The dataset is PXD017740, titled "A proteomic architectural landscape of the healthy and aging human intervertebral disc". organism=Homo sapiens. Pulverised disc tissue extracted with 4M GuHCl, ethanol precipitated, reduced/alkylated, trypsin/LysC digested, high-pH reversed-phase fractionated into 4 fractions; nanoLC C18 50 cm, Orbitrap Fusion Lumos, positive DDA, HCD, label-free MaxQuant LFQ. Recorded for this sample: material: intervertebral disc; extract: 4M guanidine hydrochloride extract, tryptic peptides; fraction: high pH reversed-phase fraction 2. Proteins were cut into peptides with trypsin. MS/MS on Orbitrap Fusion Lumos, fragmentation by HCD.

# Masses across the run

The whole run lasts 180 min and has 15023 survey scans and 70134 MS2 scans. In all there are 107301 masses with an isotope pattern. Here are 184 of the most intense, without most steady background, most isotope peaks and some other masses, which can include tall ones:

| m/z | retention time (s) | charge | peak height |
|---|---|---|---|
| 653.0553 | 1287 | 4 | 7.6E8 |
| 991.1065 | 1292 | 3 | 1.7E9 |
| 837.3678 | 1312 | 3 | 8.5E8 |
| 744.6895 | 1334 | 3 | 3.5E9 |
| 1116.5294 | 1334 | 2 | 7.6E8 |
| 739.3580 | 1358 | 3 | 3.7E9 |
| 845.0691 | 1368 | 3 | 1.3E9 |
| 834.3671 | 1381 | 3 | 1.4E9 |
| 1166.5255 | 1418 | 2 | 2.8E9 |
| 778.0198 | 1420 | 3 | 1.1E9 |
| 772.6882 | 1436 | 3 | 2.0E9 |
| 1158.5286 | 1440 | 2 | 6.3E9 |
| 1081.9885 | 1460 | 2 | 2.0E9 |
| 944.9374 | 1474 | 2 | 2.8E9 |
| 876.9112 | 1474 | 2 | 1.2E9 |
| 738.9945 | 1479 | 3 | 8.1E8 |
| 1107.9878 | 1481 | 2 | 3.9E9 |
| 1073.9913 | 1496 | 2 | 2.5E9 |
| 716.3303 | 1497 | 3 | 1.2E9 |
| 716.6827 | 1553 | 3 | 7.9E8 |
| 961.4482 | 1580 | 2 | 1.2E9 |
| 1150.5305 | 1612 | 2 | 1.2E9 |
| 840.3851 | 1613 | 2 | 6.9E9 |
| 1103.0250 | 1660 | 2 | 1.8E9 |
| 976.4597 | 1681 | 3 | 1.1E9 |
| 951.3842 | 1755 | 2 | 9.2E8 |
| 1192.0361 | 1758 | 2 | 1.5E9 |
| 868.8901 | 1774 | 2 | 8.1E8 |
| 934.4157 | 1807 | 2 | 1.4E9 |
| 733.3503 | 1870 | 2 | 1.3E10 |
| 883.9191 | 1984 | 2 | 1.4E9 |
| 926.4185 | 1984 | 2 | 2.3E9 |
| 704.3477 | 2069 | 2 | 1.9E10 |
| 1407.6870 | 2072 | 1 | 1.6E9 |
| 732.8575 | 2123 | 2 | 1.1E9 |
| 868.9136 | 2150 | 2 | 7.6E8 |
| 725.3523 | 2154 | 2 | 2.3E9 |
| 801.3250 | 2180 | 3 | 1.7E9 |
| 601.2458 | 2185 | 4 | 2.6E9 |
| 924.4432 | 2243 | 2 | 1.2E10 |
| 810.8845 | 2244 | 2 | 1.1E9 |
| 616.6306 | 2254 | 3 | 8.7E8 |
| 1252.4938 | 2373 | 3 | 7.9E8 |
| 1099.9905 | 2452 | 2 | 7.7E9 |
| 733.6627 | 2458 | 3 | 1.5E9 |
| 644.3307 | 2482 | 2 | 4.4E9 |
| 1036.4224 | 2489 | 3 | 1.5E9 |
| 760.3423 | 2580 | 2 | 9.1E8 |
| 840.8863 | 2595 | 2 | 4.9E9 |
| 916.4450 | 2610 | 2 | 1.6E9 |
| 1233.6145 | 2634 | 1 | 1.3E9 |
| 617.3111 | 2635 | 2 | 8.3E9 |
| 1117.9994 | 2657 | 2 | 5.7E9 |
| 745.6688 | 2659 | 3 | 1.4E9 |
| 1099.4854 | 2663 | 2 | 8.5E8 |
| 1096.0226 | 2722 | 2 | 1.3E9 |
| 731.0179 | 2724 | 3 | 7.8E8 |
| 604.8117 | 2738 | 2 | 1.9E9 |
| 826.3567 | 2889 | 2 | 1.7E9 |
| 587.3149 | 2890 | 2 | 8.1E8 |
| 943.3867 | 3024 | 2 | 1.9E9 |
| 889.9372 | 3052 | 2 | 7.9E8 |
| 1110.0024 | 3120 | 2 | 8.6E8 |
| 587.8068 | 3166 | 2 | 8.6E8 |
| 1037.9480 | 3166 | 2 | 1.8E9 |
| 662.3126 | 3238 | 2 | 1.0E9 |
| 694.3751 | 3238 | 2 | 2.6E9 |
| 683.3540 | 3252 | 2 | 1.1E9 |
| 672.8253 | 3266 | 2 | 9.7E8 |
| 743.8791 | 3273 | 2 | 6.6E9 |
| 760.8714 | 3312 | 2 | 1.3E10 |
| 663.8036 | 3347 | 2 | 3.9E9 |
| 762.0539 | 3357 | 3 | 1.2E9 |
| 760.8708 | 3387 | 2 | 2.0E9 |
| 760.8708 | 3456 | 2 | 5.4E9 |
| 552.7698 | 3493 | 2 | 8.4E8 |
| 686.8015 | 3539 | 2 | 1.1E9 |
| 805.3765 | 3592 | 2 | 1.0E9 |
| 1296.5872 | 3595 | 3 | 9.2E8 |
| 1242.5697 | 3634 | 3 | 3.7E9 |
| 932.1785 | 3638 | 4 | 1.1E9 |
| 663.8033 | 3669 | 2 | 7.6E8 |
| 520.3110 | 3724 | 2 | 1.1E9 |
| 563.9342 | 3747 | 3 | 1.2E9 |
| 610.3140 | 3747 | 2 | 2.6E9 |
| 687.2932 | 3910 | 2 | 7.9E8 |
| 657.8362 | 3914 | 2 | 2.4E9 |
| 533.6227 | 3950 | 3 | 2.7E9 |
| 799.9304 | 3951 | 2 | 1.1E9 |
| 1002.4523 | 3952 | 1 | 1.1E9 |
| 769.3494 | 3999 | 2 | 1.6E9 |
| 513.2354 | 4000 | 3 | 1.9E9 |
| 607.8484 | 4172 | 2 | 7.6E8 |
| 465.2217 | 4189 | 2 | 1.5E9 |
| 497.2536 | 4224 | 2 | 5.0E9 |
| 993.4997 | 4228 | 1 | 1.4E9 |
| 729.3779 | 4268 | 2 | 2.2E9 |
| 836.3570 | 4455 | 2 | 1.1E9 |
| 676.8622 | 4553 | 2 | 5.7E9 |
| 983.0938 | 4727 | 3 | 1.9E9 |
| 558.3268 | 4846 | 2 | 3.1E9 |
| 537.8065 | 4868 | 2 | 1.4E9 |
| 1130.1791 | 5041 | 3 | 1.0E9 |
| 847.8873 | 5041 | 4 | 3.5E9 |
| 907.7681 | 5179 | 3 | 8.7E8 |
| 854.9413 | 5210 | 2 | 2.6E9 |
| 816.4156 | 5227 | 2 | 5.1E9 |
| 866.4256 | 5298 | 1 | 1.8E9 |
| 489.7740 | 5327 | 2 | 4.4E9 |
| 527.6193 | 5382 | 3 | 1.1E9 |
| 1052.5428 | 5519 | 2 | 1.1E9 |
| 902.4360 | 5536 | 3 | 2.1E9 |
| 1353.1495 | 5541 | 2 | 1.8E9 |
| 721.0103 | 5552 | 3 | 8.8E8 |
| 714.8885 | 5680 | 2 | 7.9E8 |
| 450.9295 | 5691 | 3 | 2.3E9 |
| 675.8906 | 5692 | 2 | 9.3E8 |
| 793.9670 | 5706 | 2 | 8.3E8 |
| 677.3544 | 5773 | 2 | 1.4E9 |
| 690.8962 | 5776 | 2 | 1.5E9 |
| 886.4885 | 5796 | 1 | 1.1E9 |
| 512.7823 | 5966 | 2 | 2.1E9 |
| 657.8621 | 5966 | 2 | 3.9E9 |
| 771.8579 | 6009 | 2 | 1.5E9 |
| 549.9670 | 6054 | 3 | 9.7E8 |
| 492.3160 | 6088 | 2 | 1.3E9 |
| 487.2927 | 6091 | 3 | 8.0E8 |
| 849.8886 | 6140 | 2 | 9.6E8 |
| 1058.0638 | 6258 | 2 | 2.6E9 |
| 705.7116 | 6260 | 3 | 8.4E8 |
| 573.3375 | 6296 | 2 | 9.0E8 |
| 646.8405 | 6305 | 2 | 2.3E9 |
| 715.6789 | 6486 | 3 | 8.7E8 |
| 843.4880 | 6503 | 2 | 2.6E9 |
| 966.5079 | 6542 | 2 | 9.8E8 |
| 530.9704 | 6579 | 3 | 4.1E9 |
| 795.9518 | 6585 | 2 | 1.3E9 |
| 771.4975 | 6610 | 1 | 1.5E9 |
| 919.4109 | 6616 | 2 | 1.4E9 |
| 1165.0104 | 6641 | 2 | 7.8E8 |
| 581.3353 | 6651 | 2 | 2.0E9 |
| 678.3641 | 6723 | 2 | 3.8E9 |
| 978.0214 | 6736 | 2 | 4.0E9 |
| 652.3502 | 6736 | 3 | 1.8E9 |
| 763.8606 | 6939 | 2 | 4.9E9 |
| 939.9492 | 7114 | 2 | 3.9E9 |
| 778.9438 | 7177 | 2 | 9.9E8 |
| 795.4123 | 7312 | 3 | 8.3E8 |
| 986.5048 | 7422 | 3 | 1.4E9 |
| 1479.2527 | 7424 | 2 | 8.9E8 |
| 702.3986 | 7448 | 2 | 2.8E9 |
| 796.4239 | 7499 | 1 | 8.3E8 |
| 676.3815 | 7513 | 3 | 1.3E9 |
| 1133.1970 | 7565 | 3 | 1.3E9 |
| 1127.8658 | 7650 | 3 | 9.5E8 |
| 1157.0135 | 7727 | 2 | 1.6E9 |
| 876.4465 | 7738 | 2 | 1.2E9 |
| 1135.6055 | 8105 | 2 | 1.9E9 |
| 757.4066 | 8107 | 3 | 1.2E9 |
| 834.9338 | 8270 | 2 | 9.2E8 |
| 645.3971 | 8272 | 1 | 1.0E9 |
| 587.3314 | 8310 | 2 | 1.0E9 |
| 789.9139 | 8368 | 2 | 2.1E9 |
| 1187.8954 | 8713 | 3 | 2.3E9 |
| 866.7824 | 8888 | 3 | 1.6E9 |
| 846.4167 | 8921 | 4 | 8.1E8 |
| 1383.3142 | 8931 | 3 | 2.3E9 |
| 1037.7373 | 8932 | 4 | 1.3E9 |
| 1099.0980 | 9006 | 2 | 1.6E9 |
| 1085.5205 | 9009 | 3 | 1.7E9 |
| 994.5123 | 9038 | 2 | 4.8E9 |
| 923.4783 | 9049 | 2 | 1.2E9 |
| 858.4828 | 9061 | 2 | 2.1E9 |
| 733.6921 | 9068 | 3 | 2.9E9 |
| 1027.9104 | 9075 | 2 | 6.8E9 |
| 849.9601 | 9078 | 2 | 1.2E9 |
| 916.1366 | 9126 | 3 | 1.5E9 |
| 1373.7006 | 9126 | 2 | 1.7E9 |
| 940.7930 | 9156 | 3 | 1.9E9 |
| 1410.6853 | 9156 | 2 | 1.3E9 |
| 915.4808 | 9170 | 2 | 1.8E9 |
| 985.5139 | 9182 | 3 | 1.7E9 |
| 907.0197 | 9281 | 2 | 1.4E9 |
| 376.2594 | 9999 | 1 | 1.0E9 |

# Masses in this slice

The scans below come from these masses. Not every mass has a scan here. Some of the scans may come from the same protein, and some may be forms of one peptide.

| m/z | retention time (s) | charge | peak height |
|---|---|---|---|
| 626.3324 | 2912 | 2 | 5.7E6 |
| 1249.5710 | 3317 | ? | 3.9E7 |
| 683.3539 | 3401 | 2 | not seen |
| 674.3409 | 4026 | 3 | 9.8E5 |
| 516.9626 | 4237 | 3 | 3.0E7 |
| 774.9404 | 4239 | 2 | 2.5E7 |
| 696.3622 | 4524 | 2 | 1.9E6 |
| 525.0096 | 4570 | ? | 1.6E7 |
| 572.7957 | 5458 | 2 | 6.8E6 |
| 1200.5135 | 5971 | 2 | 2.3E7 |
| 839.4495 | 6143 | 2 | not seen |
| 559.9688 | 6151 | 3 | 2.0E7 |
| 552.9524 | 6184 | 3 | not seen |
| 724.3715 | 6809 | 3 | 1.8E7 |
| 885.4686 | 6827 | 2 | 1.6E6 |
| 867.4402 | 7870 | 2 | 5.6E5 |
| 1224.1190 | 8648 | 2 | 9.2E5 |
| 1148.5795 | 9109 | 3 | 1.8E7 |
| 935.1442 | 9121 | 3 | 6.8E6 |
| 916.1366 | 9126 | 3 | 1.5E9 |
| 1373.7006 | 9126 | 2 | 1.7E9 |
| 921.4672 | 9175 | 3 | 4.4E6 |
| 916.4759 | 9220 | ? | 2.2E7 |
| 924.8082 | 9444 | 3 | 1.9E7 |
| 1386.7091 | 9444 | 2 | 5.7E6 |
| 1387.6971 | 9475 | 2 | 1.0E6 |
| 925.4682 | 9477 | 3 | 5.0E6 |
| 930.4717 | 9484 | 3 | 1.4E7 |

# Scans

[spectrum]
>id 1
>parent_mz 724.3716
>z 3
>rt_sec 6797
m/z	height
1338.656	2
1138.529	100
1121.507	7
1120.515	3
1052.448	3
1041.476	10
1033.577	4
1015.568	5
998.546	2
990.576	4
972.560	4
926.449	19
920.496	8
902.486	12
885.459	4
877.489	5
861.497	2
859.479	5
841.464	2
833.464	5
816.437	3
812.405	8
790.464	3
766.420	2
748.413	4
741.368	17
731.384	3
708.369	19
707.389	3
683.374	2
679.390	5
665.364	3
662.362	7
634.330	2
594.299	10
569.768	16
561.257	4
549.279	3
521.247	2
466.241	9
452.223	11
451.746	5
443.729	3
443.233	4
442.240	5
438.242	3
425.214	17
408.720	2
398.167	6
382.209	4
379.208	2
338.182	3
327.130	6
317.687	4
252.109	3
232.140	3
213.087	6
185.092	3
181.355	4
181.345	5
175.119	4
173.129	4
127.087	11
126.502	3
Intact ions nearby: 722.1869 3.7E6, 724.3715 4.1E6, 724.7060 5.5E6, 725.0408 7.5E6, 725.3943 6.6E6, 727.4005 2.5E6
Proposed peptide: LSHNPLK(+43.01)SIPDNAFQSFGR, probability 0.90
Fragment annotation: 175.119 is y1 | 232.140 is y2 | 379.208 is y3 | 466.241 is y4 | 594.299 is y5 | 741.368 is y6 | 812.405 is y7 | 926.449 is y8 | 1041.476 is y9 | 521.247 is y9 2+ | 1138.529 is y10 | 569.768 is y10 2+ | 1338.656 is y12 | 338.182 is b3 | 452.223 is b4 | 549.279 is b5 | 662.362 is b6 | 833.464 is b7 | 920.496 is b8 | 1033.577 is b9 | 1120.515 is y10-H2O | 1121.507 is y10-NH3 | 561.257 is y10-NH3 2+ | 816.437 is b7-NH3 | 408.720 is b7-NH3 2+ | 902.486 is b8-H2O | 451.746 is b8-H2O 2+ | 1015.568 is b9-H2O | 173.129 is a2 | 185.092 is PD-CO internal | 213.087 is PD internal | 252.109 is HN internal | 327.130 is PDN internal | 398.167 is PDNA internal

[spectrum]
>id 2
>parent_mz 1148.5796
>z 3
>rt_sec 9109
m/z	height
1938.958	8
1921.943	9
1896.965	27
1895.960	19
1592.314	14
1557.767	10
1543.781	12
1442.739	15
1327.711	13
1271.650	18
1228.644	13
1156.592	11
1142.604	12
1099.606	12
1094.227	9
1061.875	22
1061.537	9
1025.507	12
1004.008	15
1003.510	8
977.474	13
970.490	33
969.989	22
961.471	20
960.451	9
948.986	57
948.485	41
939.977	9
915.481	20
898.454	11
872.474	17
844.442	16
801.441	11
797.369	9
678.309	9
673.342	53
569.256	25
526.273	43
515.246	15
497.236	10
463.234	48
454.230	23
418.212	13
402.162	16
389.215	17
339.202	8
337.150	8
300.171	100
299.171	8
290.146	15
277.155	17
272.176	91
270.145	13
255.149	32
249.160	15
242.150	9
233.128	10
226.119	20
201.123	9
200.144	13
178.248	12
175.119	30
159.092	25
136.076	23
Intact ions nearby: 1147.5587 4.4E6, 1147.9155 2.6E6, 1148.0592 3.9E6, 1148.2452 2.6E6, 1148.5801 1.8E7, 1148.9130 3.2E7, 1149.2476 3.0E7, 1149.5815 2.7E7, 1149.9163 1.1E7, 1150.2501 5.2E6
Proposed peptide: none found

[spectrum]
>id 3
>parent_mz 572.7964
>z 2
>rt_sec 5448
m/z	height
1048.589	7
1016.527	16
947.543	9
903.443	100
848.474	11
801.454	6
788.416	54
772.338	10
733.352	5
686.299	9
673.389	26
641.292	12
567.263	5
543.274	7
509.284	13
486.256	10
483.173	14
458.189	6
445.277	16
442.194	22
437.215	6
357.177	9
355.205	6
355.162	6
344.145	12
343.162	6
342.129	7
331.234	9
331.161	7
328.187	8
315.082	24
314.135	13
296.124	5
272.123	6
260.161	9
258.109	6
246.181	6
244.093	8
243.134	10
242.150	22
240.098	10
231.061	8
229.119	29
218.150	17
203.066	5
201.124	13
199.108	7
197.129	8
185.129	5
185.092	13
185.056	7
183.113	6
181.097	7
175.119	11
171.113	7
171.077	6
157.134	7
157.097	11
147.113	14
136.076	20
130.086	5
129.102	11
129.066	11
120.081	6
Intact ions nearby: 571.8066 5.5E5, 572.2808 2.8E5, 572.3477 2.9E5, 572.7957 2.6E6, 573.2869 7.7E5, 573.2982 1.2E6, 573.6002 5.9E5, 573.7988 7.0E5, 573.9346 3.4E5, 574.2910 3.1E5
Proposed peptide: GALDDVENLAK, probability 0.99
Fragment annotation: 147.113 is y1 | 218.150 is y2 | 331.234 is y3 | 445.277 is y4 | 673.389 is y6 | 788.416 is y7 | 903.443 is y8 | 1016.527 is y9 | 129.066 is b2 | 242.150 is b3 | 357.177 is b4 | 129.102 is y1-H2O | 130.086 is y1-NH3 | 201.124 is y2-NH3 | 157.134 is AL-CO internal | 185.129 is AL internal | 203.066 is DD-CO internal | 229.119 is LD internal | 231.061 is DD internal | 244.093 is EN internal | 343.162 is VEN internal | 344.145 is LDD internal | 458.189 is DVEN internal

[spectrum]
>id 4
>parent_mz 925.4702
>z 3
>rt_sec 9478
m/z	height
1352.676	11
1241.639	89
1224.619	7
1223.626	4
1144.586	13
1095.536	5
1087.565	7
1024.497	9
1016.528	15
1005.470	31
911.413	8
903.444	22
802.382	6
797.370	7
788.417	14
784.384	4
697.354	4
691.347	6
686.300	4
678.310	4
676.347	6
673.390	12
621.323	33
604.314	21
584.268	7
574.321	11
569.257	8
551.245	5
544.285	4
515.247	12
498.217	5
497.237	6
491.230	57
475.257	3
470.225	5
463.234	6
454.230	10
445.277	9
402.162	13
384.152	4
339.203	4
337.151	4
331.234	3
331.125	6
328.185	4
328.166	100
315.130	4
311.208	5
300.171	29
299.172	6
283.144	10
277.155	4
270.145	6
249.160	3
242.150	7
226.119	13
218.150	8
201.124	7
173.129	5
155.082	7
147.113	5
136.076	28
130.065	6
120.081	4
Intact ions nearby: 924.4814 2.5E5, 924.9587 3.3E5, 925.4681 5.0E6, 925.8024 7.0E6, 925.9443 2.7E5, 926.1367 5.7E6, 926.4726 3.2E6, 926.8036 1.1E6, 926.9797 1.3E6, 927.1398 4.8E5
Relative to scan 3, this peptide measures about 1629.81 Da heavier. The peaks in common include that scan's y1, y2, y3, y4, y6, y7, y8 and y9.
Proposed peptide: (+27.99)-WLYLSENALSSLQPGALDDVENLAK, probability 0.90
Fragment annotation: 147.113 is y1 | 218.150 is y2 | 331.234 is y3 | 445.277 is y4 | 574.321 is y5 | 673.390 is y6 | 788.417 is y7 | 903.444 is y8 | 1016.528 is y9 | 1087.565 is y10 | 544.285 is y10 2+ | 1144.586 is y11 | 1241.639 is y12 | 621.323 is y12 2+ | 328.166 is b2 | 491.230 is b3 | 604.314 is b4 | 691.347 is b5 | 1005.470 is b8 | 201.124 is y2-NH3 | 1223.626 is y12-H2O | 1224.619 is y12-NH3 | 1352.676 is y13-NH3 | 676.347 is y13-H2O 2+ | 802.382 is b6-H2O | 300.171 is a2 | 463.234 is a3 | 155.082 is PG internal | 226.119 is QP internal | 242.150 is LQ internal | 249.160 is LY-CO internal | 277.155 is LY internal | 299.172 is NAL internal | 315.130 is ENA internal | 331.125 is SEN internal | 339.203 is LQP internal | 402.162 is SENA internal | 454.230 is PGALD internal | 569.257 is PGALDD internal | 136.076 is immonium Y

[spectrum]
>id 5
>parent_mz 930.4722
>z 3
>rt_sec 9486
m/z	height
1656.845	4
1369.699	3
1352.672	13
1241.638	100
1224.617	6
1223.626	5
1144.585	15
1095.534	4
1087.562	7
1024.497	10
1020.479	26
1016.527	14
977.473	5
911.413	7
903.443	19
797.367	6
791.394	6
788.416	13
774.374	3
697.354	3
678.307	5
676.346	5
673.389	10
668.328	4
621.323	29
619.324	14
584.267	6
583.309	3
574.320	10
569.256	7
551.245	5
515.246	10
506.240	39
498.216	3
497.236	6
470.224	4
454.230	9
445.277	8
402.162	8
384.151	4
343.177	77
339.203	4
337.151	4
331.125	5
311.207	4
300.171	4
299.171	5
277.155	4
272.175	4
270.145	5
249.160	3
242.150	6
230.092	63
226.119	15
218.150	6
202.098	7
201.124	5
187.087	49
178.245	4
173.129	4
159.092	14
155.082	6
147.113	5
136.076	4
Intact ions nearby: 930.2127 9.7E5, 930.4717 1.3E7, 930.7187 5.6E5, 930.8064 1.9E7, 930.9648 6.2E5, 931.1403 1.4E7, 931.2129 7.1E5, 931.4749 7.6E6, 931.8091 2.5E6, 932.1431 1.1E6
Relative to scan 4, this peptide measures about 15.01 Da heavier. Recurring here: that scan's y6, y7, y8, y9, y10, y11, y12 and y12 2+. Shifted by that mass: that scan's b2 to 343.177, b3 to 506.240, b4 to 619.324, b8 to 1020.479.
Proposed peptide: (+43.01)-WLYLSENALSSLQPGALDDVENLAK, probability 0.90
Fragment annotation: 147.113 is y1 | 218.150 is y2 | 445.277 is y4 | 574.320 is y5 | 673.389 is y6 | 788.416 is y7 | 903.443 is y8 | 1016.527 is y9 | 1087.562 is y10 | 1144.585 is y11 | 1241.638 is y12 | 621.323 is y12 2+ | 1369.699 is y13 | 1656.845 is y16 | 230.092 is b1 | 343.177 is b2 | 506.240 is b3 | 619.324 is b4 | 1020.479 is b8 | 201.124 is y2-NH3 | 1223.626 is y12-H2O | 1224.617 is y12-NH3 | 1352.672 is y13-NH3 | 676.346 is y13-H2O 2+ | 202.098 is a1 | 155.082 is PG internal | 226.119 is QP internal | 242.150 is LQ internal | 249.160 is LY-CO internal | 277.155 is LY internal | 299.171 is NAL internal | 331.125 is SEN internal | 339.203 is LQP internal | 402.162 is SENA internal | 454.230 is PGALD internal | 569.256 is PGALDD internal | 136.076 is immonium Y | 159.092 is immonium W

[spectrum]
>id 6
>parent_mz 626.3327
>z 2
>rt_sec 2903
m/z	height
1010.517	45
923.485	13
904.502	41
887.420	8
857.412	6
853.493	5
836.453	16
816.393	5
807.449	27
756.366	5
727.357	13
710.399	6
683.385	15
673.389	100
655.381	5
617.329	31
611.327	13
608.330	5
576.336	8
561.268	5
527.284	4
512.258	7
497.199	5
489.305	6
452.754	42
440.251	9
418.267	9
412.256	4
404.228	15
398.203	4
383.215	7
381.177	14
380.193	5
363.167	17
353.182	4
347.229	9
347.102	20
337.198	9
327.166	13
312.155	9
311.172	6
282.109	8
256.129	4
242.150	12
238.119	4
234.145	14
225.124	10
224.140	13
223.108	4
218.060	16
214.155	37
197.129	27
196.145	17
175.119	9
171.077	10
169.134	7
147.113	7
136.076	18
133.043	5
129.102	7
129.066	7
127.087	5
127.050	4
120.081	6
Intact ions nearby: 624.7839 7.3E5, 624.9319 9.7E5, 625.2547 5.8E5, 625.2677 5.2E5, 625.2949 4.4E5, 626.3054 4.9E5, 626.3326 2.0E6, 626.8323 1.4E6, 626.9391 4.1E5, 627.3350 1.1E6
Proposed peptide: QLSSYPSAALSK, probability 0.99
Fragment annotation: 147.113 is y1 | 234.145 is y2 | 347.229 is y3 | 418.267 is y4 | 489.305 is y5 | 576.336 is y6 | 673.389 is y7 | 337.198 is y7 2+ | 836.453 is y8 | 923.485 is y9 | 1010.517 is y10 | 242.150 is b2 | 129.102 is y1-H2O | 655.381 is y7-H2O | 224.140 is b2-H2O | 225.124 is b2-NH3 | 311.172 is b3-H2O | 312.155 is b3-NH3 | 398.203 is b4-H2O | 561.268 is b5-H2O | 816.393 is b8-H2O | 887.420 is b9-H2O | 214.155 is a2 | 617.329 is precursor-H2O 2+ | 238.119 is PSA-H2O internal | 256.129 is PSA internal | 327.166 is PSAA internal | 440.251 is PSAAL internal | 527.284 is PSAALS internal | 136.076 is immonium Y

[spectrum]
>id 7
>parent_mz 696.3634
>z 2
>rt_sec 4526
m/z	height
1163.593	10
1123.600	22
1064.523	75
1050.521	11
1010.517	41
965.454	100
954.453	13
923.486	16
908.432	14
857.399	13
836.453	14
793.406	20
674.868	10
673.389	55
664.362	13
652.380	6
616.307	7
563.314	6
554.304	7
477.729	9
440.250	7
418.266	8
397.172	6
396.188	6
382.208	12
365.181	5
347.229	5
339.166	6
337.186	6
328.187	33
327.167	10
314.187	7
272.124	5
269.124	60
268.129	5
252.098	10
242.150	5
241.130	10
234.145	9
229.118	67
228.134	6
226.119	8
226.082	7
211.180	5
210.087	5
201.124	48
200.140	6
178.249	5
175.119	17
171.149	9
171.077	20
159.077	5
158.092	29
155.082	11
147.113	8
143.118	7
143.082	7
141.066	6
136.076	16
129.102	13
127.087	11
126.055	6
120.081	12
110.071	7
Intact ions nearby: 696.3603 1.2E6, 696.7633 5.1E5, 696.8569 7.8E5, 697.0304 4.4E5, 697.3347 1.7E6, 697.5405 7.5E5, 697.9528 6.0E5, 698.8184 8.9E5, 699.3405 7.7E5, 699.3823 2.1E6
Relative to scan 6, this peptide measures about 140.06 Da heavier. Shared peaks include that scan's y1, y2, y3, y4, y7, y8, y9 and y10. Moved by the same mass: that scan's b2 to 382.208 (b3 here).
Proposed peptide: (+26.02)-NQLSSYPSAALSK, probability 0.75
Fragment annotation: 147.113 is y1 | 234.145 is y2 | 347.229 is y3 | 418.266 is y4 | 673.389 is y7 | 836.453 is y8 | 923.486 is y9 | 1010.517 is y10 | 1123.600 is y11 | 141.066 is b1 | 269.124 is b2 | 382.208 is b3 | 129.102 is y1-H2O | 252.098 is b2-NH3 | 365.181 is b3-NH3 | 241.130 is a2 | 327.167 is PSAA internal | 440.250 is PSAAL internal | 136.076 is immonium Y

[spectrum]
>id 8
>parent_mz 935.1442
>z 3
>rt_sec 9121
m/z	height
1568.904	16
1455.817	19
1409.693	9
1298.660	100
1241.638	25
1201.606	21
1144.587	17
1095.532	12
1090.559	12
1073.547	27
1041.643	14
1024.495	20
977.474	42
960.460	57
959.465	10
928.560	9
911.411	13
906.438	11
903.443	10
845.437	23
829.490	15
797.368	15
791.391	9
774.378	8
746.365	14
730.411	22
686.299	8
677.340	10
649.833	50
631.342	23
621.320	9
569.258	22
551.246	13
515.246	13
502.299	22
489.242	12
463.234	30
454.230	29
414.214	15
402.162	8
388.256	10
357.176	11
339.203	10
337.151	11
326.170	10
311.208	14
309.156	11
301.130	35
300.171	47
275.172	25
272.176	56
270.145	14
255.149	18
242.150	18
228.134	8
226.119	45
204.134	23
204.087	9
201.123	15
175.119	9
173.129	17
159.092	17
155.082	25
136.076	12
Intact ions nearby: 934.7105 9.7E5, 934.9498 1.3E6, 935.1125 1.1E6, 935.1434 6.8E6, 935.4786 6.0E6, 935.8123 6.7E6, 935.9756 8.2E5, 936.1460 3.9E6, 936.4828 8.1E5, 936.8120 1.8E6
Proposed peptide: no reliable match

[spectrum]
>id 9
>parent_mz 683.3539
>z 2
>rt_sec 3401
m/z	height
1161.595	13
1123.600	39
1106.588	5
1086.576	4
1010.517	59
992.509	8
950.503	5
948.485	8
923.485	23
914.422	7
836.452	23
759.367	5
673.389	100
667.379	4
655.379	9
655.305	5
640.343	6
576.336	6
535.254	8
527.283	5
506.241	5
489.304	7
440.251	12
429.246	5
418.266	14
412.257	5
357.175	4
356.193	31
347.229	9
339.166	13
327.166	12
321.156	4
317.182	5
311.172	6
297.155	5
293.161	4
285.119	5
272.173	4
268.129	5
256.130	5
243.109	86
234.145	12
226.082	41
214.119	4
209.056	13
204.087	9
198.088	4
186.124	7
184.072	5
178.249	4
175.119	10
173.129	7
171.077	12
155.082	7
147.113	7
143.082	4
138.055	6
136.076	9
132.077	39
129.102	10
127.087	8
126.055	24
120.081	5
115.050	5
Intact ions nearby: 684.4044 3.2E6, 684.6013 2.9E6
Relative to scan 6, this peptide measures about 114.04 Da heavier. Recurring here: that scan's y3, y4, y5, y6, y7, y8, y9 and y10. Shifted by that mass: scan 6's b2 to 356.193 (b3 here).
Proposed peptide: NQLSSYPSAALSK, probability 0.99
Fragment annotation: 147.113 is y1 | 234.145 is y2 | 347.229 is y3 | 418.266 is y4 | 489.304 is y5 | 576.336 is y6 | 673.389 is y7 | 836.452 is y8 | 923.485 is y9 | 1010.517 is y10 | 1123.600 is y11 | 243.109 is b2 | 356.193 is b3 | 129.102 is y1-H2O | 655.379 is y7-H2O | 992.509 is y10-H2O | 226.082 is b2-NH3 | 339.166 is b3-NH3 | 143.082 is AA internal | 256.130 is PSA internal | 327.166 is PSAA internal | 440.251 is PSAAL internal | 527.283 is PSAALS internal | 136.076 is immonium Y

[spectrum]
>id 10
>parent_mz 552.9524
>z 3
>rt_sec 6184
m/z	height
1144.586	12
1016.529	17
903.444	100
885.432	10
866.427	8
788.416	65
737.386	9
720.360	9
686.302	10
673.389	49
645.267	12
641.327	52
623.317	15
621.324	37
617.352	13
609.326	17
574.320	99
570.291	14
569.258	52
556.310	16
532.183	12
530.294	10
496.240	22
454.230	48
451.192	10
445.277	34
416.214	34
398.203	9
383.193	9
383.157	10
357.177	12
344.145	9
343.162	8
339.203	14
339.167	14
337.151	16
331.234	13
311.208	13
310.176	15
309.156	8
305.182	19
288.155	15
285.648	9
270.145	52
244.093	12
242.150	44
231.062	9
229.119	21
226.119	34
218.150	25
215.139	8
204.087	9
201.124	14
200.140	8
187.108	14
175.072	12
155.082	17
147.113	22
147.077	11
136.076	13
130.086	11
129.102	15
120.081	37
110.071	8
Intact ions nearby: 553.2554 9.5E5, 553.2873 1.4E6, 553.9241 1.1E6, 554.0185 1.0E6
Compared with scan 3, this peptide measures about 512.26 Da heavier. Recurring here: scan 3's y1, y2, y3, y4, y6, y7, y8 and y9. Shifted by that mass: that scan's b2 to 641.327 (b7 here).
Proposed peptide: SSLQPGALDDVENLAK, probability 0.99
Fragment annotation: 147.113 is y1 | 218.150 is y2 | 331.234 is y3 | 445.277 is y4 | 574.320 is y5 | 673.389 is y6 | 788.416 is y7 | 903.444 is y8 | 1016.529 is y9 | 1144.586 is y11 | 621.324 is y12 2+ | 175.072 is b2 | 288.155 is b3 | 416.214 is b4 | 570.291 is b6 | 641.327 is b7 | 129.102 is y1-H2O | 130.086 is y1-NH3 | 200.140 is y2-H2O | 201.124 is y2-NH3 | 556.310 is y5-H2O | 885.432 is y8-H2O | 270.145 is b3-H2O | 398.203 is b4-H2O | 496.240 is b5-NH3 | 623.317 is b7-H2O | 737.386 is b8-NH3 | 147.077 is a2 | 155.082 is PG internal | 226.119 is QP internal | 229.119 is LD internal | 231.062 is DD internal | 242.150 is LQ internal | 244.093 is EN internal | 339.167 is ENL-H2O internal | 339.203 is LQP internal | 343.162 is VEN internal | 344.145 is LDD internal | 357.177 is ENL internal | 454.230 is PGALD internal | 569.258 is PGALDD internal

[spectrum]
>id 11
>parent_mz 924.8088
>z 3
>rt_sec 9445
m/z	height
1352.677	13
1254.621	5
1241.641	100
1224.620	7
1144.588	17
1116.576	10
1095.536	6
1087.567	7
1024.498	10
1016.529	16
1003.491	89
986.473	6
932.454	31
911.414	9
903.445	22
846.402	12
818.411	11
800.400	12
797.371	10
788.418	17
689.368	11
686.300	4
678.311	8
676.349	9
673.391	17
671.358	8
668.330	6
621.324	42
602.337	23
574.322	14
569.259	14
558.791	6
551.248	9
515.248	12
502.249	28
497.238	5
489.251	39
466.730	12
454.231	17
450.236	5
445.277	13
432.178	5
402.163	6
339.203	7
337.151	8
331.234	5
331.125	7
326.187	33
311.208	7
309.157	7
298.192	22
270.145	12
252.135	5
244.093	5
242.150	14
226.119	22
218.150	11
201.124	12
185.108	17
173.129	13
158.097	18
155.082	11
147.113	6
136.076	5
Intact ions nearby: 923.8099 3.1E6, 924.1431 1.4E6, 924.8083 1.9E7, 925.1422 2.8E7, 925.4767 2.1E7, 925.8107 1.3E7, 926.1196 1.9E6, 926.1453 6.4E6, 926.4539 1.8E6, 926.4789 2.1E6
Against scan 4, this peptide measures about 1.98 Da lighter. Shared peaks include that scan's y6, y7, y8, y9, y10, y11, y12 and y12 2+. Shifted by that mass: scan 4's b2 to 326.187, b3 to 489.251, b4 to 602.337, b5 to 689.368, b8 to 1003.491.
Proposed peptide: (+26.02)-WLYLSENALSSLQPGALDDVENLAK, probability 0.85
Fragment annotation: 147.113 is y1 | 218.150 is y2 | 331.234 is y3 | 445.277 is y4 | 574.322 is y5 | 673.391 is y6 | 788.418 is y7 | 903.445 is y8 | 1016.529 is y9 | 1087.567 is y10 | 1144.588 is y11 | 1241.641 is y12 | 621.324 is y12 2+ | 326.187 is b2 | 489.251 is b3 | 602.337 is b4 | 689.368 is b5 | 818.411 is b6 | 932.454 is b7 | 1003.491 is b8 | 1116.576 is b9 | 201.124 is y2-NH3 | 1224.620 is y12-NH3 | 1352.677 is y13-NH3 | 676.349 is y13-H2O 2+ | 671.358 is b5-H2O | 800.400 is b6-H2O | 986.473 is b8-NH3 | 185.108 is a1 | 298.192 is a2 | 155.082 is PG internal | 226.119 is QP internal | 242.150 is LQ internal | 244.093 is EN internal | 331.125 is SEN internal | 339.203 is LQP internal | 402.163 is SENA internal | 454.231 is PGALD internal | 569.259 is PGALDD internal | 136.076 is immonium Y

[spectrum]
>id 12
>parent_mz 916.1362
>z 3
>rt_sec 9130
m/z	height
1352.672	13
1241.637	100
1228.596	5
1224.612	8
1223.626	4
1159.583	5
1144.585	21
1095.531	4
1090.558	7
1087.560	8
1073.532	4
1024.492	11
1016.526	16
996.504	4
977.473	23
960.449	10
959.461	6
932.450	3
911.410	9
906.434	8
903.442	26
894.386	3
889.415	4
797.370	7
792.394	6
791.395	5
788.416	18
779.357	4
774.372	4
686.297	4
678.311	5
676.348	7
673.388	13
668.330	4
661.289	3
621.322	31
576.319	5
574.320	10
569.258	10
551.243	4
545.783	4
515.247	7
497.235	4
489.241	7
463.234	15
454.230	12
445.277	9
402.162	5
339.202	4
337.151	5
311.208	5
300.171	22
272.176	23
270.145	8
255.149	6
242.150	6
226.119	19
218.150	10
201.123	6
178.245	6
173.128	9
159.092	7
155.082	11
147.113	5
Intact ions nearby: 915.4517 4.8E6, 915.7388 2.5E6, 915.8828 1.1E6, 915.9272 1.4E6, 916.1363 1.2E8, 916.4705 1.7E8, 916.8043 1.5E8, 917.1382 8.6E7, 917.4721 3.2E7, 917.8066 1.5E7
Compared with scan 11, the neutral mass is about 26.02 Da lighter. Recurring here: scan 11's y6, y7, y8, y9, y10, y11, y12 and y12 2+. Shifted by that mass: scan 11's b2 to 300.171, b3 to 463.234, b4 to 576.319, b6 to 792.394, b7 to 906.434.
Proposed peptide: WLYLSENALSSLQPGALDDVENLAK, probability 0.99
Fragment annotation: 147.113 is y1 | 218.150 is y2 | 445.277 is y4 | 574.320 is y5 | 673.388 is y6 | 788.416 is y7 | 903.442 is y8 | 1016.526 is y9 | 1087.560 is y10 | 1144.585 is y11 | 1241.637 is y12 | 621.322 is y12 2+ | 300.171 is b2 | 463.234 is b3 | 576.319 is b4 | 792.394 is b6 | 906.434 is b7 | 977.473 is b8 | 1090.558 is b9 | 201.123 is y2-NH3 | 1223.626 is y12-H2O | 1224.612 is y12-NH3 | 1352.672 is y13-NH3 | 676.348 is y13-H2O 2+ | 889.415 is b7-NH3 | 959.461 is b8-H2O | 960.449 is b8-NH3 | 1073.532 is b9-NH3 | 1159.583 is b10-H2O | 272.176 is a2 | 155.082 is PG internal | 226.119 is QP internal | 242.150 is LQ internal | 339.202 is LQP internal | 402.162 is SENA internal | 454.230 is PGALD internal | 569.258 is PGALDD internal | 159.092 is immonium W

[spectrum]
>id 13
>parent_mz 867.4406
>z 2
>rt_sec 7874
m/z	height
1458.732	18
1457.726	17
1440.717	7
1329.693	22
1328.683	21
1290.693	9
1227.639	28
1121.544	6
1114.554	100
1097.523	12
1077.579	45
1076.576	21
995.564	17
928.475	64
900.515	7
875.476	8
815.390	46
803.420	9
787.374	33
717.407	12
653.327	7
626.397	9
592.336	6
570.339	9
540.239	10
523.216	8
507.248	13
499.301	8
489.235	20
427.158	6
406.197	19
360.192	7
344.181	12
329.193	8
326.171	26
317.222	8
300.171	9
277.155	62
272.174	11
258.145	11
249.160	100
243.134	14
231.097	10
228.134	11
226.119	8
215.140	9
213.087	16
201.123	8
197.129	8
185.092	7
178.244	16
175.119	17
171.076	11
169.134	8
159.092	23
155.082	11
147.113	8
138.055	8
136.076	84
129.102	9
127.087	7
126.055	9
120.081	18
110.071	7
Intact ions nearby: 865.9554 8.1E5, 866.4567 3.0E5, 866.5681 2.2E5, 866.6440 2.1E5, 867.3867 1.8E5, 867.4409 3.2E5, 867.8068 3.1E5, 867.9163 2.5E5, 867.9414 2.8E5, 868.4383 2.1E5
Proposed peptide: YLETLWLDNT(-18.01)NLEK, probability 0.35 or YLETLWLD(-18.01)NTNLEK, probability 0.30 or YLETLWLDNTNLE(-18.01)K, probability 0.20
Fragment annotation (top candidate): 147.113 is y1 | 815.390 is y7 | 928.475 is y8 | 1114.554 is y9 | 1227.639 is y10 | 1328.683 is y11 | 1457.726 is y12 | 277.155 is b2 | 406.197 is b3 | 507.248 is b4 | 1458.732 is b12 | 129.102 is y1-H2O | 258.145 is y2-H2O | 1097.523 is y9-NH3 | 489.235 is b4-H2O | 1440.717 is b12-H2O | 249.160 is a2 | 197.129 is TL-H2O internal | 213.087 is ET-H2O internal | 215.140 is TL internal | 228.134 is NL internal | 231.097 is ET internal | 243.134 is LE internal | 272.174 is LW-CO internal | 300.171 is LW internal | 326.171 is LET-H2O internal | 344.181 is LET internal | 427.158 is DNT(-18.01)N internal | 136.076 is immonium Y | 159.092 is immonium W | 1329.693 is y11 isotope

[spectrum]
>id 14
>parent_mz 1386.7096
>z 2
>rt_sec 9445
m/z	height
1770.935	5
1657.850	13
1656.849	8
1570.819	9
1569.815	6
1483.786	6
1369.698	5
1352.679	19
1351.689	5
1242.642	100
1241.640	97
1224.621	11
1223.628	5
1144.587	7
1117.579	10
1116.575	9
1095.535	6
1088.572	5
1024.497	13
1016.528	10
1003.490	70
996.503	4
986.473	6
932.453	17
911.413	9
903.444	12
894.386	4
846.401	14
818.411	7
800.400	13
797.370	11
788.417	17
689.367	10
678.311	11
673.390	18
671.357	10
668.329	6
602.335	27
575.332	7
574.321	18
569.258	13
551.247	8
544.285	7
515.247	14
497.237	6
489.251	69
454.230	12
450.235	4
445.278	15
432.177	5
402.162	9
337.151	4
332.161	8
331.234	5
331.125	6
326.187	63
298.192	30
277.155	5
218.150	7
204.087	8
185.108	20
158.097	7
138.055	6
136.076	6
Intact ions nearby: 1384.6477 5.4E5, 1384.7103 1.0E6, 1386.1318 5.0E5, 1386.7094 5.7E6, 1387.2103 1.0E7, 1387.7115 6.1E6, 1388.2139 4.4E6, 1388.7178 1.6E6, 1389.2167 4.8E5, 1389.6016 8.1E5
The same neutral mass as scan 11, in a different charge state and at about the same time. Shared peaks include scan 11's y4, y5, y6, y7, y8, y9, y11 and y12.
Proposed peptide: (+26.02)-WLYLSENALSSLQPGALDDVENLAK, probability 0.90
Fragment annotation: 218.150 is y2 | 331.234 is y3 | 445.278 is y4 | 574.321 is y5 | 673.390 is y6 | 788.417 is y7 | 903.444 is y8 | 1016.528 is y9 | 1144.587 is y11 | 1241.640 is y12 | 1369.698 is y13 | 1569.815 is y15 | 1656.849 is y16 | 326.187 is b2 | 489.251 is b3 | 602.335 is b4 | 689.367 is b5 | 818.411 is b6 | 932.453 is b7 | 1003.490 is b8 | 1116.575 is b9 | 1223.628 is y12-H2O | 1224.621 is y12-NH3 | 1351.689 is y13-H2O | 1352.679 is y13-NH3 | 671.357 is b5-H2O | 800.400 is b6-H2O | 986.473 is b8-NH3 | 185.108 is a1 | 298.192 is a2 | 277.155 is LY internal | 331.125 is SEN internal | 402.162 is SENA internal | 454.230 is PGALD internal | 569.258 is PGALDD internal | 136.076 is immonium Y | 1117.579 is b9 isotope | 1242.642 is y12 isotope | 1570.819 is y15 isotope | 1657.850 is y16 isotope

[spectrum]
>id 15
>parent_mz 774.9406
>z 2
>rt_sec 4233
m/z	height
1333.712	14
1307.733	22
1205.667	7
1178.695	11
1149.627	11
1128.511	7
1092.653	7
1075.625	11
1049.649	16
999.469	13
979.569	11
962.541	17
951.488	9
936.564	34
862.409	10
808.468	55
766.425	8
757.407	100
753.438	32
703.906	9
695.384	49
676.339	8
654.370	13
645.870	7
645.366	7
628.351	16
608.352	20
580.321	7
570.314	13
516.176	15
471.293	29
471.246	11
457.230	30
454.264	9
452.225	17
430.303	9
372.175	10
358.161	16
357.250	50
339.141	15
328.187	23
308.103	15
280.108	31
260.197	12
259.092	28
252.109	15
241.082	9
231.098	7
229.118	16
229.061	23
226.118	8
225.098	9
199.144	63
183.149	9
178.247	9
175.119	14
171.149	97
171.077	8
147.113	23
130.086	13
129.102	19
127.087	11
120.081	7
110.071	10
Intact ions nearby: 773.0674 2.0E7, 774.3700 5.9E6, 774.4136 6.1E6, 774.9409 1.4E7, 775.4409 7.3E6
Proposed peptide: VVEELK(+43.01)LSHNPLK, probability 0.90
Fragment annotation: 147.113 is y1 | 260.197 is y2 | 357.250 is y3 | 471.293 is y4 | 608.352 is y5 | 695.384 is y6 | 808.468 is y7 | 979.569 is y8 | 1092.653 is y9 | 199.144 is b2 | 328.187 is b3 | 457.230 is b4 | 570.314 is b5 | 129.102 is y1-H2O | 130.086 is y1-NH3 | 454.264 is y4-NH3 | 962.541 is y8-NH3 | 1075.625 is y9-NH3 | 1333.712 is y11-NH3 | 171.149 is a2 | 766.425 is precursor-NH3 2+ | 225.098 is SH internal | 229.118 is VE internal | 231.098 is EE-CO internal | 241.082 is EE-H2O internal | 252.109 is HN internal | 259.092 is EE internal | 339.141 is SHN internal | 358.161 is VEE internal | 372.175 is EEL internal | 452.225 is LSHN internal | 471.246 is VEEL internal | 110.071 is immonium H

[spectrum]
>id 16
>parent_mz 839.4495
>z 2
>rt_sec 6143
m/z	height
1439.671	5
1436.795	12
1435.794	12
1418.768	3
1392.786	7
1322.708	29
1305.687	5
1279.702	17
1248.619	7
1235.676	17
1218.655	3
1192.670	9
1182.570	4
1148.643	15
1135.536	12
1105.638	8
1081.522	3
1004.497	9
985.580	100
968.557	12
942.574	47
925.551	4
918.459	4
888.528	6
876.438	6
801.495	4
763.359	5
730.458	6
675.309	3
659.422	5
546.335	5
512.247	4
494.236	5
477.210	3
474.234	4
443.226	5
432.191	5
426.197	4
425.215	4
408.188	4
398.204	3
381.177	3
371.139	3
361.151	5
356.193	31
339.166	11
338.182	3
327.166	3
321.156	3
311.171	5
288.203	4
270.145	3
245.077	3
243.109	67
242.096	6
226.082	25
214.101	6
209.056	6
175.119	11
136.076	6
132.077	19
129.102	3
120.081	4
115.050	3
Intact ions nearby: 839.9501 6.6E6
Relative to scan 9, this peptide measures about 312.19 Da heavier. The peaks in common include that scan's b2 and b3. Moved by the same mass: scan 9's y2 to 546.335 (y4 here), y3 to 659.422 (y5 here), y4 to 730.458 (y6 here), y5 to 801.495 (y7 here), y6 to 888.528 (y8 here).
Proposed peptide: NQLSSYPSAALSK(+43.01)LR, probability 0.90
Fragment annotation: 175.119 is y1 | 288.203 is y2 | 546.335 is y4 | 659.422 is y5 | 730.458 is y6 | 801.495 is y7 | 888.528 is y8 | 985.580 is y9 | 1148.643 is y10 | 1235.676 is y11 | 1322.708 is y12 | 1435.794 is y13 | 243.109 is b2 | 356.193 is b3 | 443.226 is b4 | 968.557 is y9-NH3 | 1218.655 is y11-NH3 | 1305.687 is y12-NH3 | 1418.768 is y13-NH3 | 226.082 is b2-NH3 | 338.182 is b3-H2O | 339.166 is b3-NH3 | 425.215 is b4-H2O | 426.197 is b4-NH3 | 512.247 is b5-H2O | 675.309 is b6-H2O | 327.166 is PSAA internal | 136.076 is immonium Y | 1436.795 is y13 isotope

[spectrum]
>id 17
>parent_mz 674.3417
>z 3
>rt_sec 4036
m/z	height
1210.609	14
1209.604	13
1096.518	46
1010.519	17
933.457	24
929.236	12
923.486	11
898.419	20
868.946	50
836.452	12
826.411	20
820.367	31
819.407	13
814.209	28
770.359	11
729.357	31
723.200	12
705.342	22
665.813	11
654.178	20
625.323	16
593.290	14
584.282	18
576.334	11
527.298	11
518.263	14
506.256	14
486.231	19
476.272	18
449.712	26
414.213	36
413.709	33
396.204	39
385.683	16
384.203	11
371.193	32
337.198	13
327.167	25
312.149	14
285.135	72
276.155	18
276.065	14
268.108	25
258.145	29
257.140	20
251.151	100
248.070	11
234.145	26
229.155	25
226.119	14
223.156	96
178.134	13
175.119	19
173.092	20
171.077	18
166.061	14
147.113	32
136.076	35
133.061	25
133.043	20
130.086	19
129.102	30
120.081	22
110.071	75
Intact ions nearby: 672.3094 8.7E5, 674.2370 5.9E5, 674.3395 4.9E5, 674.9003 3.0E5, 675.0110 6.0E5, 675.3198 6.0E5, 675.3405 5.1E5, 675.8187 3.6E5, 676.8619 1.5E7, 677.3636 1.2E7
Relative to scan 9, this peptide measures about 655.31 Da heavier. Shared peaks include scan 9's y1, y2, y6, y8, y9 and y10. Moved by the same mass: that scan's b2 to 898.419 (b7 here).
Proposed peptide: FHVDRN(+0.98)QLSSYPSAALSK, probability 0.90
Fragment annotation: 147.113 is y1 | 234.145 is y2 | 576.334 is y6 | 337.198 is y7 2+ | 836.452 is y8 | 923.486 is y9 | 1010.519 is y10 | 819.407 is y15 2+ | 868.946 is y16 2+ | 625.323 is y17 3+ | 285.135 is b2 | 384.203 is b3 | 770.359 is b6 | 385.683 is b6 2+ | 898.419 is b7 | 449.712 is b7 2+ | 506.256 is b8 2+ | 593.290 is b10 2+ | 129.102 is y1-H2O | 130.086 is y1-NH3 | 584.282 is b10-H2O 2+ | 665.813 is b11-H2O 2+ | 257.140 is a2 | 327.167 is PSAA internal | 486.231 is VDRN(+0.98) internal | 110.071 is immonium H | 120.081 is immonium F | 136.076 is immonium Y

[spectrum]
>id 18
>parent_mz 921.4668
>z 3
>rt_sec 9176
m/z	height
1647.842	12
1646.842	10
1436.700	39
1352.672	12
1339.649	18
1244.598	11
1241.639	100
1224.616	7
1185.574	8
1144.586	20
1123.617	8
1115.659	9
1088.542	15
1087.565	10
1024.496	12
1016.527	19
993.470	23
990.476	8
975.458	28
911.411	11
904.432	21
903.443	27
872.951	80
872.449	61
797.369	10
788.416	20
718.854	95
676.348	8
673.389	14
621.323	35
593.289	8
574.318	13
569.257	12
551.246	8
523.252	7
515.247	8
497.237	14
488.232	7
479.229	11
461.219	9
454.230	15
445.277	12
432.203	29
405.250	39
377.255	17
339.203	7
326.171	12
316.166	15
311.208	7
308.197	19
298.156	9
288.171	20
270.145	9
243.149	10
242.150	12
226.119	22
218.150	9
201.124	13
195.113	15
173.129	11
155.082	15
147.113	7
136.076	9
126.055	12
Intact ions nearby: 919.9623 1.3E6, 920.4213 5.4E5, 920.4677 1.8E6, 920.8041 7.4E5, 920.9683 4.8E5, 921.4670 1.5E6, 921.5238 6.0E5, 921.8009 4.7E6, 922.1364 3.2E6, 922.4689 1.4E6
Compared with scan 12, the neutral mass is about 15.99 Da heavier. Shared peaks include that scan's y6, y7, y8, y9, y10, y11, y12 and y12 2+. Moved by the same mass: scan 12's b2 to 316.166, b3 to 479.229, b8 to 993.470.
Proposed peptide: W(+15.99)LYLSENALSSLQPGALDDVENLAK, probability 0.75
Fragment annotation: 147.113 is y1 | 218.150 is y2 | 445.277 is y4 | 574.318 is y5 | 673.389 is y6 | 788.416 is y7 | 903.443 is y8 | 1016.527 is y9 | 1087.565 is y10 | 1144.586 is y11 | 1241.639 is y12 | 621.323 is y12 2+ | 316.166 is b2 | 479.229 is b3 | 993.470 is b8 | 201.124 is y2-NH3 | 1224.616 is y12-NH3 | 1352.672 is y13-NH3 | 676.348 is y13-H2O 2+ | 298.156 is b2-H2O | 461.219 is b3-H2O | 975.458 is b8-H2O | 1088.542 is b9-H2O | 288.171 is a2 | 155.082 is PG internal | 226.119 is QP internal | 242.150 is LQ internal | 339.203 is LQP internal | 454.230 is PGALD internal | 569.257 is PGALDD internal | 136.076 is immonium Y

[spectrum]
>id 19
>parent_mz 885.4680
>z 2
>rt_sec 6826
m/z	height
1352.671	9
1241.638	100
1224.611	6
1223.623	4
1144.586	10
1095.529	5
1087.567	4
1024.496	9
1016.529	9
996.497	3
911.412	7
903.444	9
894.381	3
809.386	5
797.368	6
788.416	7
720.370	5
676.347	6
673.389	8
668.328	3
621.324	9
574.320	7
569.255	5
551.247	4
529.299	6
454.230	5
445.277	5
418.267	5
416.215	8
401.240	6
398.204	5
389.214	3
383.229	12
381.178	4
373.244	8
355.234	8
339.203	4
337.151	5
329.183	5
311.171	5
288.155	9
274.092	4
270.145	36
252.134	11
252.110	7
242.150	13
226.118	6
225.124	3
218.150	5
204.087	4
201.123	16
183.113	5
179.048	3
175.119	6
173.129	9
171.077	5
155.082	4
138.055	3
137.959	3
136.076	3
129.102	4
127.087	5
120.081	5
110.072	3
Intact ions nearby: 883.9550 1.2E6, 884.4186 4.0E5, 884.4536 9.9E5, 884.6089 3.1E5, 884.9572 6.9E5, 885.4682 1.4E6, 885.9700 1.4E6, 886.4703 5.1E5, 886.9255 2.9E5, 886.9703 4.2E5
Against scan 10, this peptide measures about 113.09 Da heavier. Shared peaks include scan 10's y4, y5, y6, y7, y8, y9, y11 and y12 2+. Shifted by that mass: scan 10's b2 to 288.155 (b3 here), b3 to 401.240 (b4 here), b4 to 529.299 (b5 here).
Proposed peptide: LSSLQPGALDDVENLAK, probability 0.99
Fragment annotation: 218.150 is y2 | 445.277 is y4 | 574.320 is y5 | 673.389 is y6 | 788.416 is y7 | 903.444 is y8 | 1016.529 is y9 | 1087.567 is y10 | 1144.586 is y11 | 1241.638 is y12 | 621.324 is y12 2+ | 201.123 is b2 | 288.155 is b3 | 401.240 is b4 | 529.299 is b5 | 129.102 is y1-H2O | 1223.623 is y12-H2O | 1224.611 is y12-NH3 | 1352.671 is y13-NH3 | 676.347 is y13-H2O 2+ | 183.113 is b2-H2O | 270.145 is b3-H2O | 383.229 is b4-H2O | 173.129 is a2 | 373.244 is a4 | 127.087 is PG-CO internal | 155.082 is PG internal | 226.118 is QP internal | 242.150 is LQ internal | 311.171 is SLQ-H2O internal | 329.183 is SLQ internal | 339.203 is LQP internal | 416.215 is SSLQ internal | 454.230 is PGALD internal | 569.255 is PGALDD internal

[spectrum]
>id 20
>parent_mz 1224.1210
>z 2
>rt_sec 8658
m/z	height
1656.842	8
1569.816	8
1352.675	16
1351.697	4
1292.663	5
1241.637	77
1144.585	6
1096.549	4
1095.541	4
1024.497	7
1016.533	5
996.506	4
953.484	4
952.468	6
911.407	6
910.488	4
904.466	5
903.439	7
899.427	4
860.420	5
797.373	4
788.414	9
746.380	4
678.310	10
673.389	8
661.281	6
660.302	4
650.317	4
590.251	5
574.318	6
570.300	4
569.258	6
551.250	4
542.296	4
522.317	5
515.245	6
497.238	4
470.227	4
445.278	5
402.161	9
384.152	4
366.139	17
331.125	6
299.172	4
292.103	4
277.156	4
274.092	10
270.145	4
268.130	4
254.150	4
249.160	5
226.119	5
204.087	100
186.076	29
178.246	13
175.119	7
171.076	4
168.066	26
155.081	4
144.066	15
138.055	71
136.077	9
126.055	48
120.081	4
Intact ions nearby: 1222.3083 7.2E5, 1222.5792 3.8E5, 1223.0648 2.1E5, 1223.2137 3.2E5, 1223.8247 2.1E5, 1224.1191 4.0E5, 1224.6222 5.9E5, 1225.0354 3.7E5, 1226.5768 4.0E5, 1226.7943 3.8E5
Relative to scan 12, this peptide measures about 299.16 Da lighter. Shared peaks include scan 12's y4, y5, y6, y7, y8, y9, y11 and y12. Moved by the same mass: scan 12's b4 to 277.156 (b2 here), b8 to 678.310 (b6 here).
Proposed peptide: YLSENALSSLQPGALDDVENLAK, probability 0.99
Fragment annotation: 445.278 is y4 | 574.318 is y5 | 673.389 is y6 | 788.414 is y7 | 903.439 is y8 | 1016.533 is y9 | 1144.585 is y11 | 1241.637 is y12 | 1569.816 is y15 | 1656.842 is y16 | 277.156 is b2 | 678.310 is b6 | 1351.697 is y13-H2O | 1352.675 is y13-NH3 | 590.251 is b5-NH3 | 660.302 is b6-H2O | 661.281 is b6-NH3 | 860.420 is b8-H2O | 249.160 is a2 | 650.317 is a6 | 226.119 is PGA internal | 299.172 is NAL internal | 331.125 is SEN internal | 402.161 is SENA internal | 569.258 is PGALDD internal | 136.077 is immonium Y

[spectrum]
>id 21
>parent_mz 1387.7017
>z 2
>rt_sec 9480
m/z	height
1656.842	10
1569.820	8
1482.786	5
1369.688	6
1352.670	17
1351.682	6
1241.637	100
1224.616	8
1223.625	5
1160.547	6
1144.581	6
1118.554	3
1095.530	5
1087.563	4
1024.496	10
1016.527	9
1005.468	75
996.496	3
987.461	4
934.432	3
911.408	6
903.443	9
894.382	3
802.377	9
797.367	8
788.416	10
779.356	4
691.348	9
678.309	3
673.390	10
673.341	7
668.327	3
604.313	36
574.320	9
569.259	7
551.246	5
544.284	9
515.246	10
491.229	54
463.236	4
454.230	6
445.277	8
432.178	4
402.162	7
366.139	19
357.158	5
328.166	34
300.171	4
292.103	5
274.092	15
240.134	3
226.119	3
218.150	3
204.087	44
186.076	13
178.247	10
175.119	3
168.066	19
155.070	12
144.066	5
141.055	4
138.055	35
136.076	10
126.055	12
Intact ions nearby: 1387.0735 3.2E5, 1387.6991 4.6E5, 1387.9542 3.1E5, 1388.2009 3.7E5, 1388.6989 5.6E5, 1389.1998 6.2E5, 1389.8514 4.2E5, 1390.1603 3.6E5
Same neutral mass as scan 4, in a different charge state and at about the same time. The peaks in common include that scan's y5, y6, y7, y8, y9, y10, y11 and y12.
Proposed peptide: (+27.99)-WLYLSENALSSLQPGALDDVENLAK, probability 0.90
Fragment annotation: 218.150 is y2 | 445.277 is y4 | 574.320 is y5 | 673.390 is y6 | 788.416 is y7 | 903.443 is y8 | 1016.527 is y9 | 1087.563 is y10 | 1144.581 is y11 | 1241.637 is y12 | 1369.688 is y13 | 1482.786 is y14 | 1569.820 is y15 | 1656.842 is y16 | 328.166 is b2 | 491.229 is b3 | 604.313 is b4 | 691.348 is b5 | 934.432 is b7 | 1005.468 is b8 | 1118.554 is b9 | 1223.625 is y12-H2O | 1224.616 is y12-NH3 | 1351.682 is y13-H2O | 1352.670 is y13-NH3 | 673.341 is b5-H2O | 802.377 is b6-H2O | 987.461 is b8-H2O | 300.171 is a2 | 463.236 is a3 | 226.119 is QP internal | 402.162 is SENA internal | 454.230 is PGALD internal | 569.259 is PGALDD internal | 136.076 is immonium Y

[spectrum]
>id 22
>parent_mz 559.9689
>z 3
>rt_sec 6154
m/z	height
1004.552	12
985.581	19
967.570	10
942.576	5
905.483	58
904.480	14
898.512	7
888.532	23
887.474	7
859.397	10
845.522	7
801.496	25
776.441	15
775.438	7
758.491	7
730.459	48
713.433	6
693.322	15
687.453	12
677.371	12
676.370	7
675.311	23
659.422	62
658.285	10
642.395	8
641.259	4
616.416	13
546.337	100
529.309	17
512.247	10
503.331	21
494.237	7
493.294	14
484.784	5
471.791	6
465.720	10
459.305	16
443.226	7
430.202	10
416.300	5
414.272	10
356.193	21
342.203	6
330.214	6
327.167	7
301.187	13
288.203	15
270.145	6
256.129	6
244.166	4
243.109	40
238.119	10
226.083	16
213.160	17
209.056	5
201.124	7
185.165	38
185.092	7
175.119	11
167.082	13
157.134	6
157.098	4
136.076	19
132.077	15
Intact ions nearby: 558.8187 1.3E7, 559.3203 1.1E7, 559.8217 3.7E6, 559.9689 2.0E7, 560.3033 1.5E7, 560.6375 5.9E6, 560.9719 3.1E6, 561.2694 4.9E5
Same neutral mass as scan 16, at another charge and at about the same time. The peaks in common include scan 16's y1, y2, y4, y5, y6, y7, y8 and y9.
Proposed peptide: NQLSSYPSAALSK(+43.01)LR, probability 0.90
Fragment annotation: 175.119 is y1 | 288.203 is y2 | 459.305 is y3 | 546.337 is y4 | 659.422 is y5 | 330.214 is y5 2+ | 730.459 is y6 | 801.496 is y7 | 888.532 is y8 | 985.581 is y9 | 493.294 is y9 2+ | 243.109 is b2 | 356.193 is b3 | 443.226 is b4 | 693.322 is b6 | 529.309 is y4-NH3 | 642.395 is y5-NH3 | 713.433 is y6-NH3 | 967.570 is y9-H2O | 484.784 is y9-NH3 2+ | 226.083 is b2-NH3 | 512.247 is b5-H2O | 675.311 is b6-H2O | 859.397 is b8-H2O | 157.098 is PS-CO internal | 167.082 is PS-H2O internal | 185.092 is PS internal | 201.124 is LS internal | 238.119 is PSA-H2O internal | 256.129 is PSA internal | 327.167 is PSAA internal | 136.076 is immonium Y

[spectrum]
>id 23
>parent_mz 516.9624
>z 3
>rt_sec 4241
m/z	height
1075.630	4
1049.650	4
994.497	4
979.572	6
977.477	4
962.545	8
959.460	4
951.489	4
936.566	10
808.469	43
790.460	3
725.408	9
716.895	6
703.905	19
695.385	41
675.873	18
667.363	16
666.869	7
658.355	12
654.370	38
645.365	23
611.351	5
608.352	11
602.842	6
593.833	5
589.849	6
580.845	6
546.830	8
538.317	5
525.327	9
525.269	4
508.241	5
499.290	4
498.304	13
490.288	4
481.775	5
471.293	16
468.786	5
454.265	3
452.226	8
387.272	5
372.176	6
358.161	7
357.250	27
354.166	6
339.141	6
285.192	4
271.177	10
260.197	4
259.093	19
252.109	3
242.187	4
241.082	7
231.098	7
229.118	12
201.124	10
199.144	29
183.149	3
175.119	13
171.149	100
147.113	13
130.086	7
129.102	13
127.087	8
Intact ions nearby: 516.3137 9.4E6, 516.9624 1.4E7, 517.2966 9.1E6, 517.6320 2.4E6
The same neutral mass as scan 15, in a different charge state and at about the same time. The peaks in common include that scan's y1, y2, y3, y4, y5, y6, y7 and y8.
Proposed peptide: VVEELK(+43.01)LSHNPLK, probability 0.85
Fragment annotation: 147.113 is y1 | 260.197 is y2 | 357.250 is y3 | 471.293 is y4 | 608.352 is y5 | 695.385 is y6 | 808.469 is y7 | 979.572 is y8 | 490.288 is y8 2+ | 546.830 is y9 2+ | 611.351 is y10 2+ | 675.873 is y11 2+ | 725.408 is y12 2+ | 199.144 is b2 | 129.102 is y1-H2O | 130.086 is y1-NH3 | 242.187 is y2-H2O | 454.265 is y4-NH3 | 790.460 is y7-H2O | 962.545 is y8-NH3 | 481.775 is y8-NH3 2+ | 1075.630 is y9-NH3 | 538.317 is y9-NH3 2+ | 602.842 is y10-NH3 2+ | 666.869 is y11-H2O 2+ | 667.363 is y11-NH3 2+ | 716.895 is y12-NH3 2+ | 171.149 is a2 | 201.124 is LS internal | 229.118 is VE internal | 231.098 is EE-CO internal | 241.082 is EE-H2O internal | 252.109 is HN internal | 259.093 is EE internal | 285.192 is LK(+43.01) internal | 339.141 is SHN internal | 354.166 is EEL-H2O internal | 358.161 is VEE internal | 372.176 is EEL internal | 452.226 is LSHN internal

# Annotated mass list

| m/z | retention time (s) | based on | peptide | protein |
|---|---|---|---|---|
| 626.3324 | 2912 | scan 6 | QLSSYPSAALSK | CHAD |
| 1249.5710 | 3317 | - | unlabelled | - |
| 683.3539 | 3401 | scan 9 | NQLSSYPSAALSK | CHAD |
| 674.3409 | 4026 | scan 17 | FHVDRN(+0.98)QLSSYPSAALSK | CHAD |
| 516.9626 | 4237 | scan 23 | VVEELK(+43.01)LSHNPLK | CHAD |
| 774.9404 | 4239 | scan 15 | VVEELK(+43.01)LSHNPLK | CHAD |
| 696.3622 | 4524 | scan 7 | (+26.02)-NQLSSYPSAALSK (uncertain) | CHAD, if the peptide is right |
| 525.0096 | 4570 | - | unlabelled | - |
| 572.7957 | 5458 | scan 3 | GALDDVENLAK | CHAD |
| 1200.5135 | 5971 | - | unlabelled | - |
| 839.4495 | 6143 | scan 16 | NQLSSYPSAALSK(+43.01)LR | CHAD |
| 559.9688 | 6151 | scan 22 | NQLSSYPSAALSK(+43.01)LR | CHAD |
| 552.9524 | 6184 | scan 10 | SSLQPGALDDVENLAK | CHAD |
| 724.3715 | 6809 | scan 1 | LSHNPLK(+43.01)SIPDNAFQSFGR | CHAD |
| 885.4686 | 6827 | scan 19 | LSSLQPGALDDVENLAK | CHAD |
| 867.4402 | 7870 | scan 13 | YLETLWLDNT(-18.01)NLEK (site uncertain) | CHAD |
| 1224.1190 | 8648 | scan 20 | YLSENALSSLQPGALDDVENLAK | CHAD |
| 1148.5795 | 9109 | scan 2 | unlabelled | - |
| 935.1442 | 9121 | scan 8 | unlabelled | - |
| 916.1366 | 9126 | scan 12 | WLYLSENALSSLQPGALDDVENLAK | CHAD |
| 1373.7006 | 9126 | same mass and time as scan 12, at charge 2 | WLYLSENALSSLQPGALDDVENLAK | CHAD |
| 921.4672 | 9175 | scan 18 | W(+15.99)LYLSENALSSLQPGALDDVENLAK (uncertain) | CHAD, if the peptide is right |
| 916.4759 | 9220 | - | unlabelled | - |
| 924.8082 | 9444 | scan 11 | (+26.02)-WLYLSENALSSLQPGALDDVENLAK | CHAD |
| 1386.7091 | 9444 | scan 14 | (+26.02)-WLYLSENALSSLQPGALDDVENLAK | CHAD |
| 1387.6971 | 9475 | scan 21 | (+27.99)-WLYLSENALSSLQPGALDDVENLAK | CHAD |
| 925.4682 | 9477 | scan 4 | (+27.99)-WLYLSENALSSLQPGALDDVENLAK | CHAD |
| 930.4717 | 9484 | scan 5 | (+43.01)-WLYLSENALSSLQPGALDDVENLAK | CHAD |

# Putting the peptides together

- Scans 1, 3, 4, 5, 6, 9, 10, 11, 12, 13, 14, 15, 16, 17, 19, 20, 21, 22 and 23: 12 peptides of Chondroadherin (CHAD, O15335). These scans cover residues 175-258 of its 359 residues. Scans 7 and 18 may belong here too.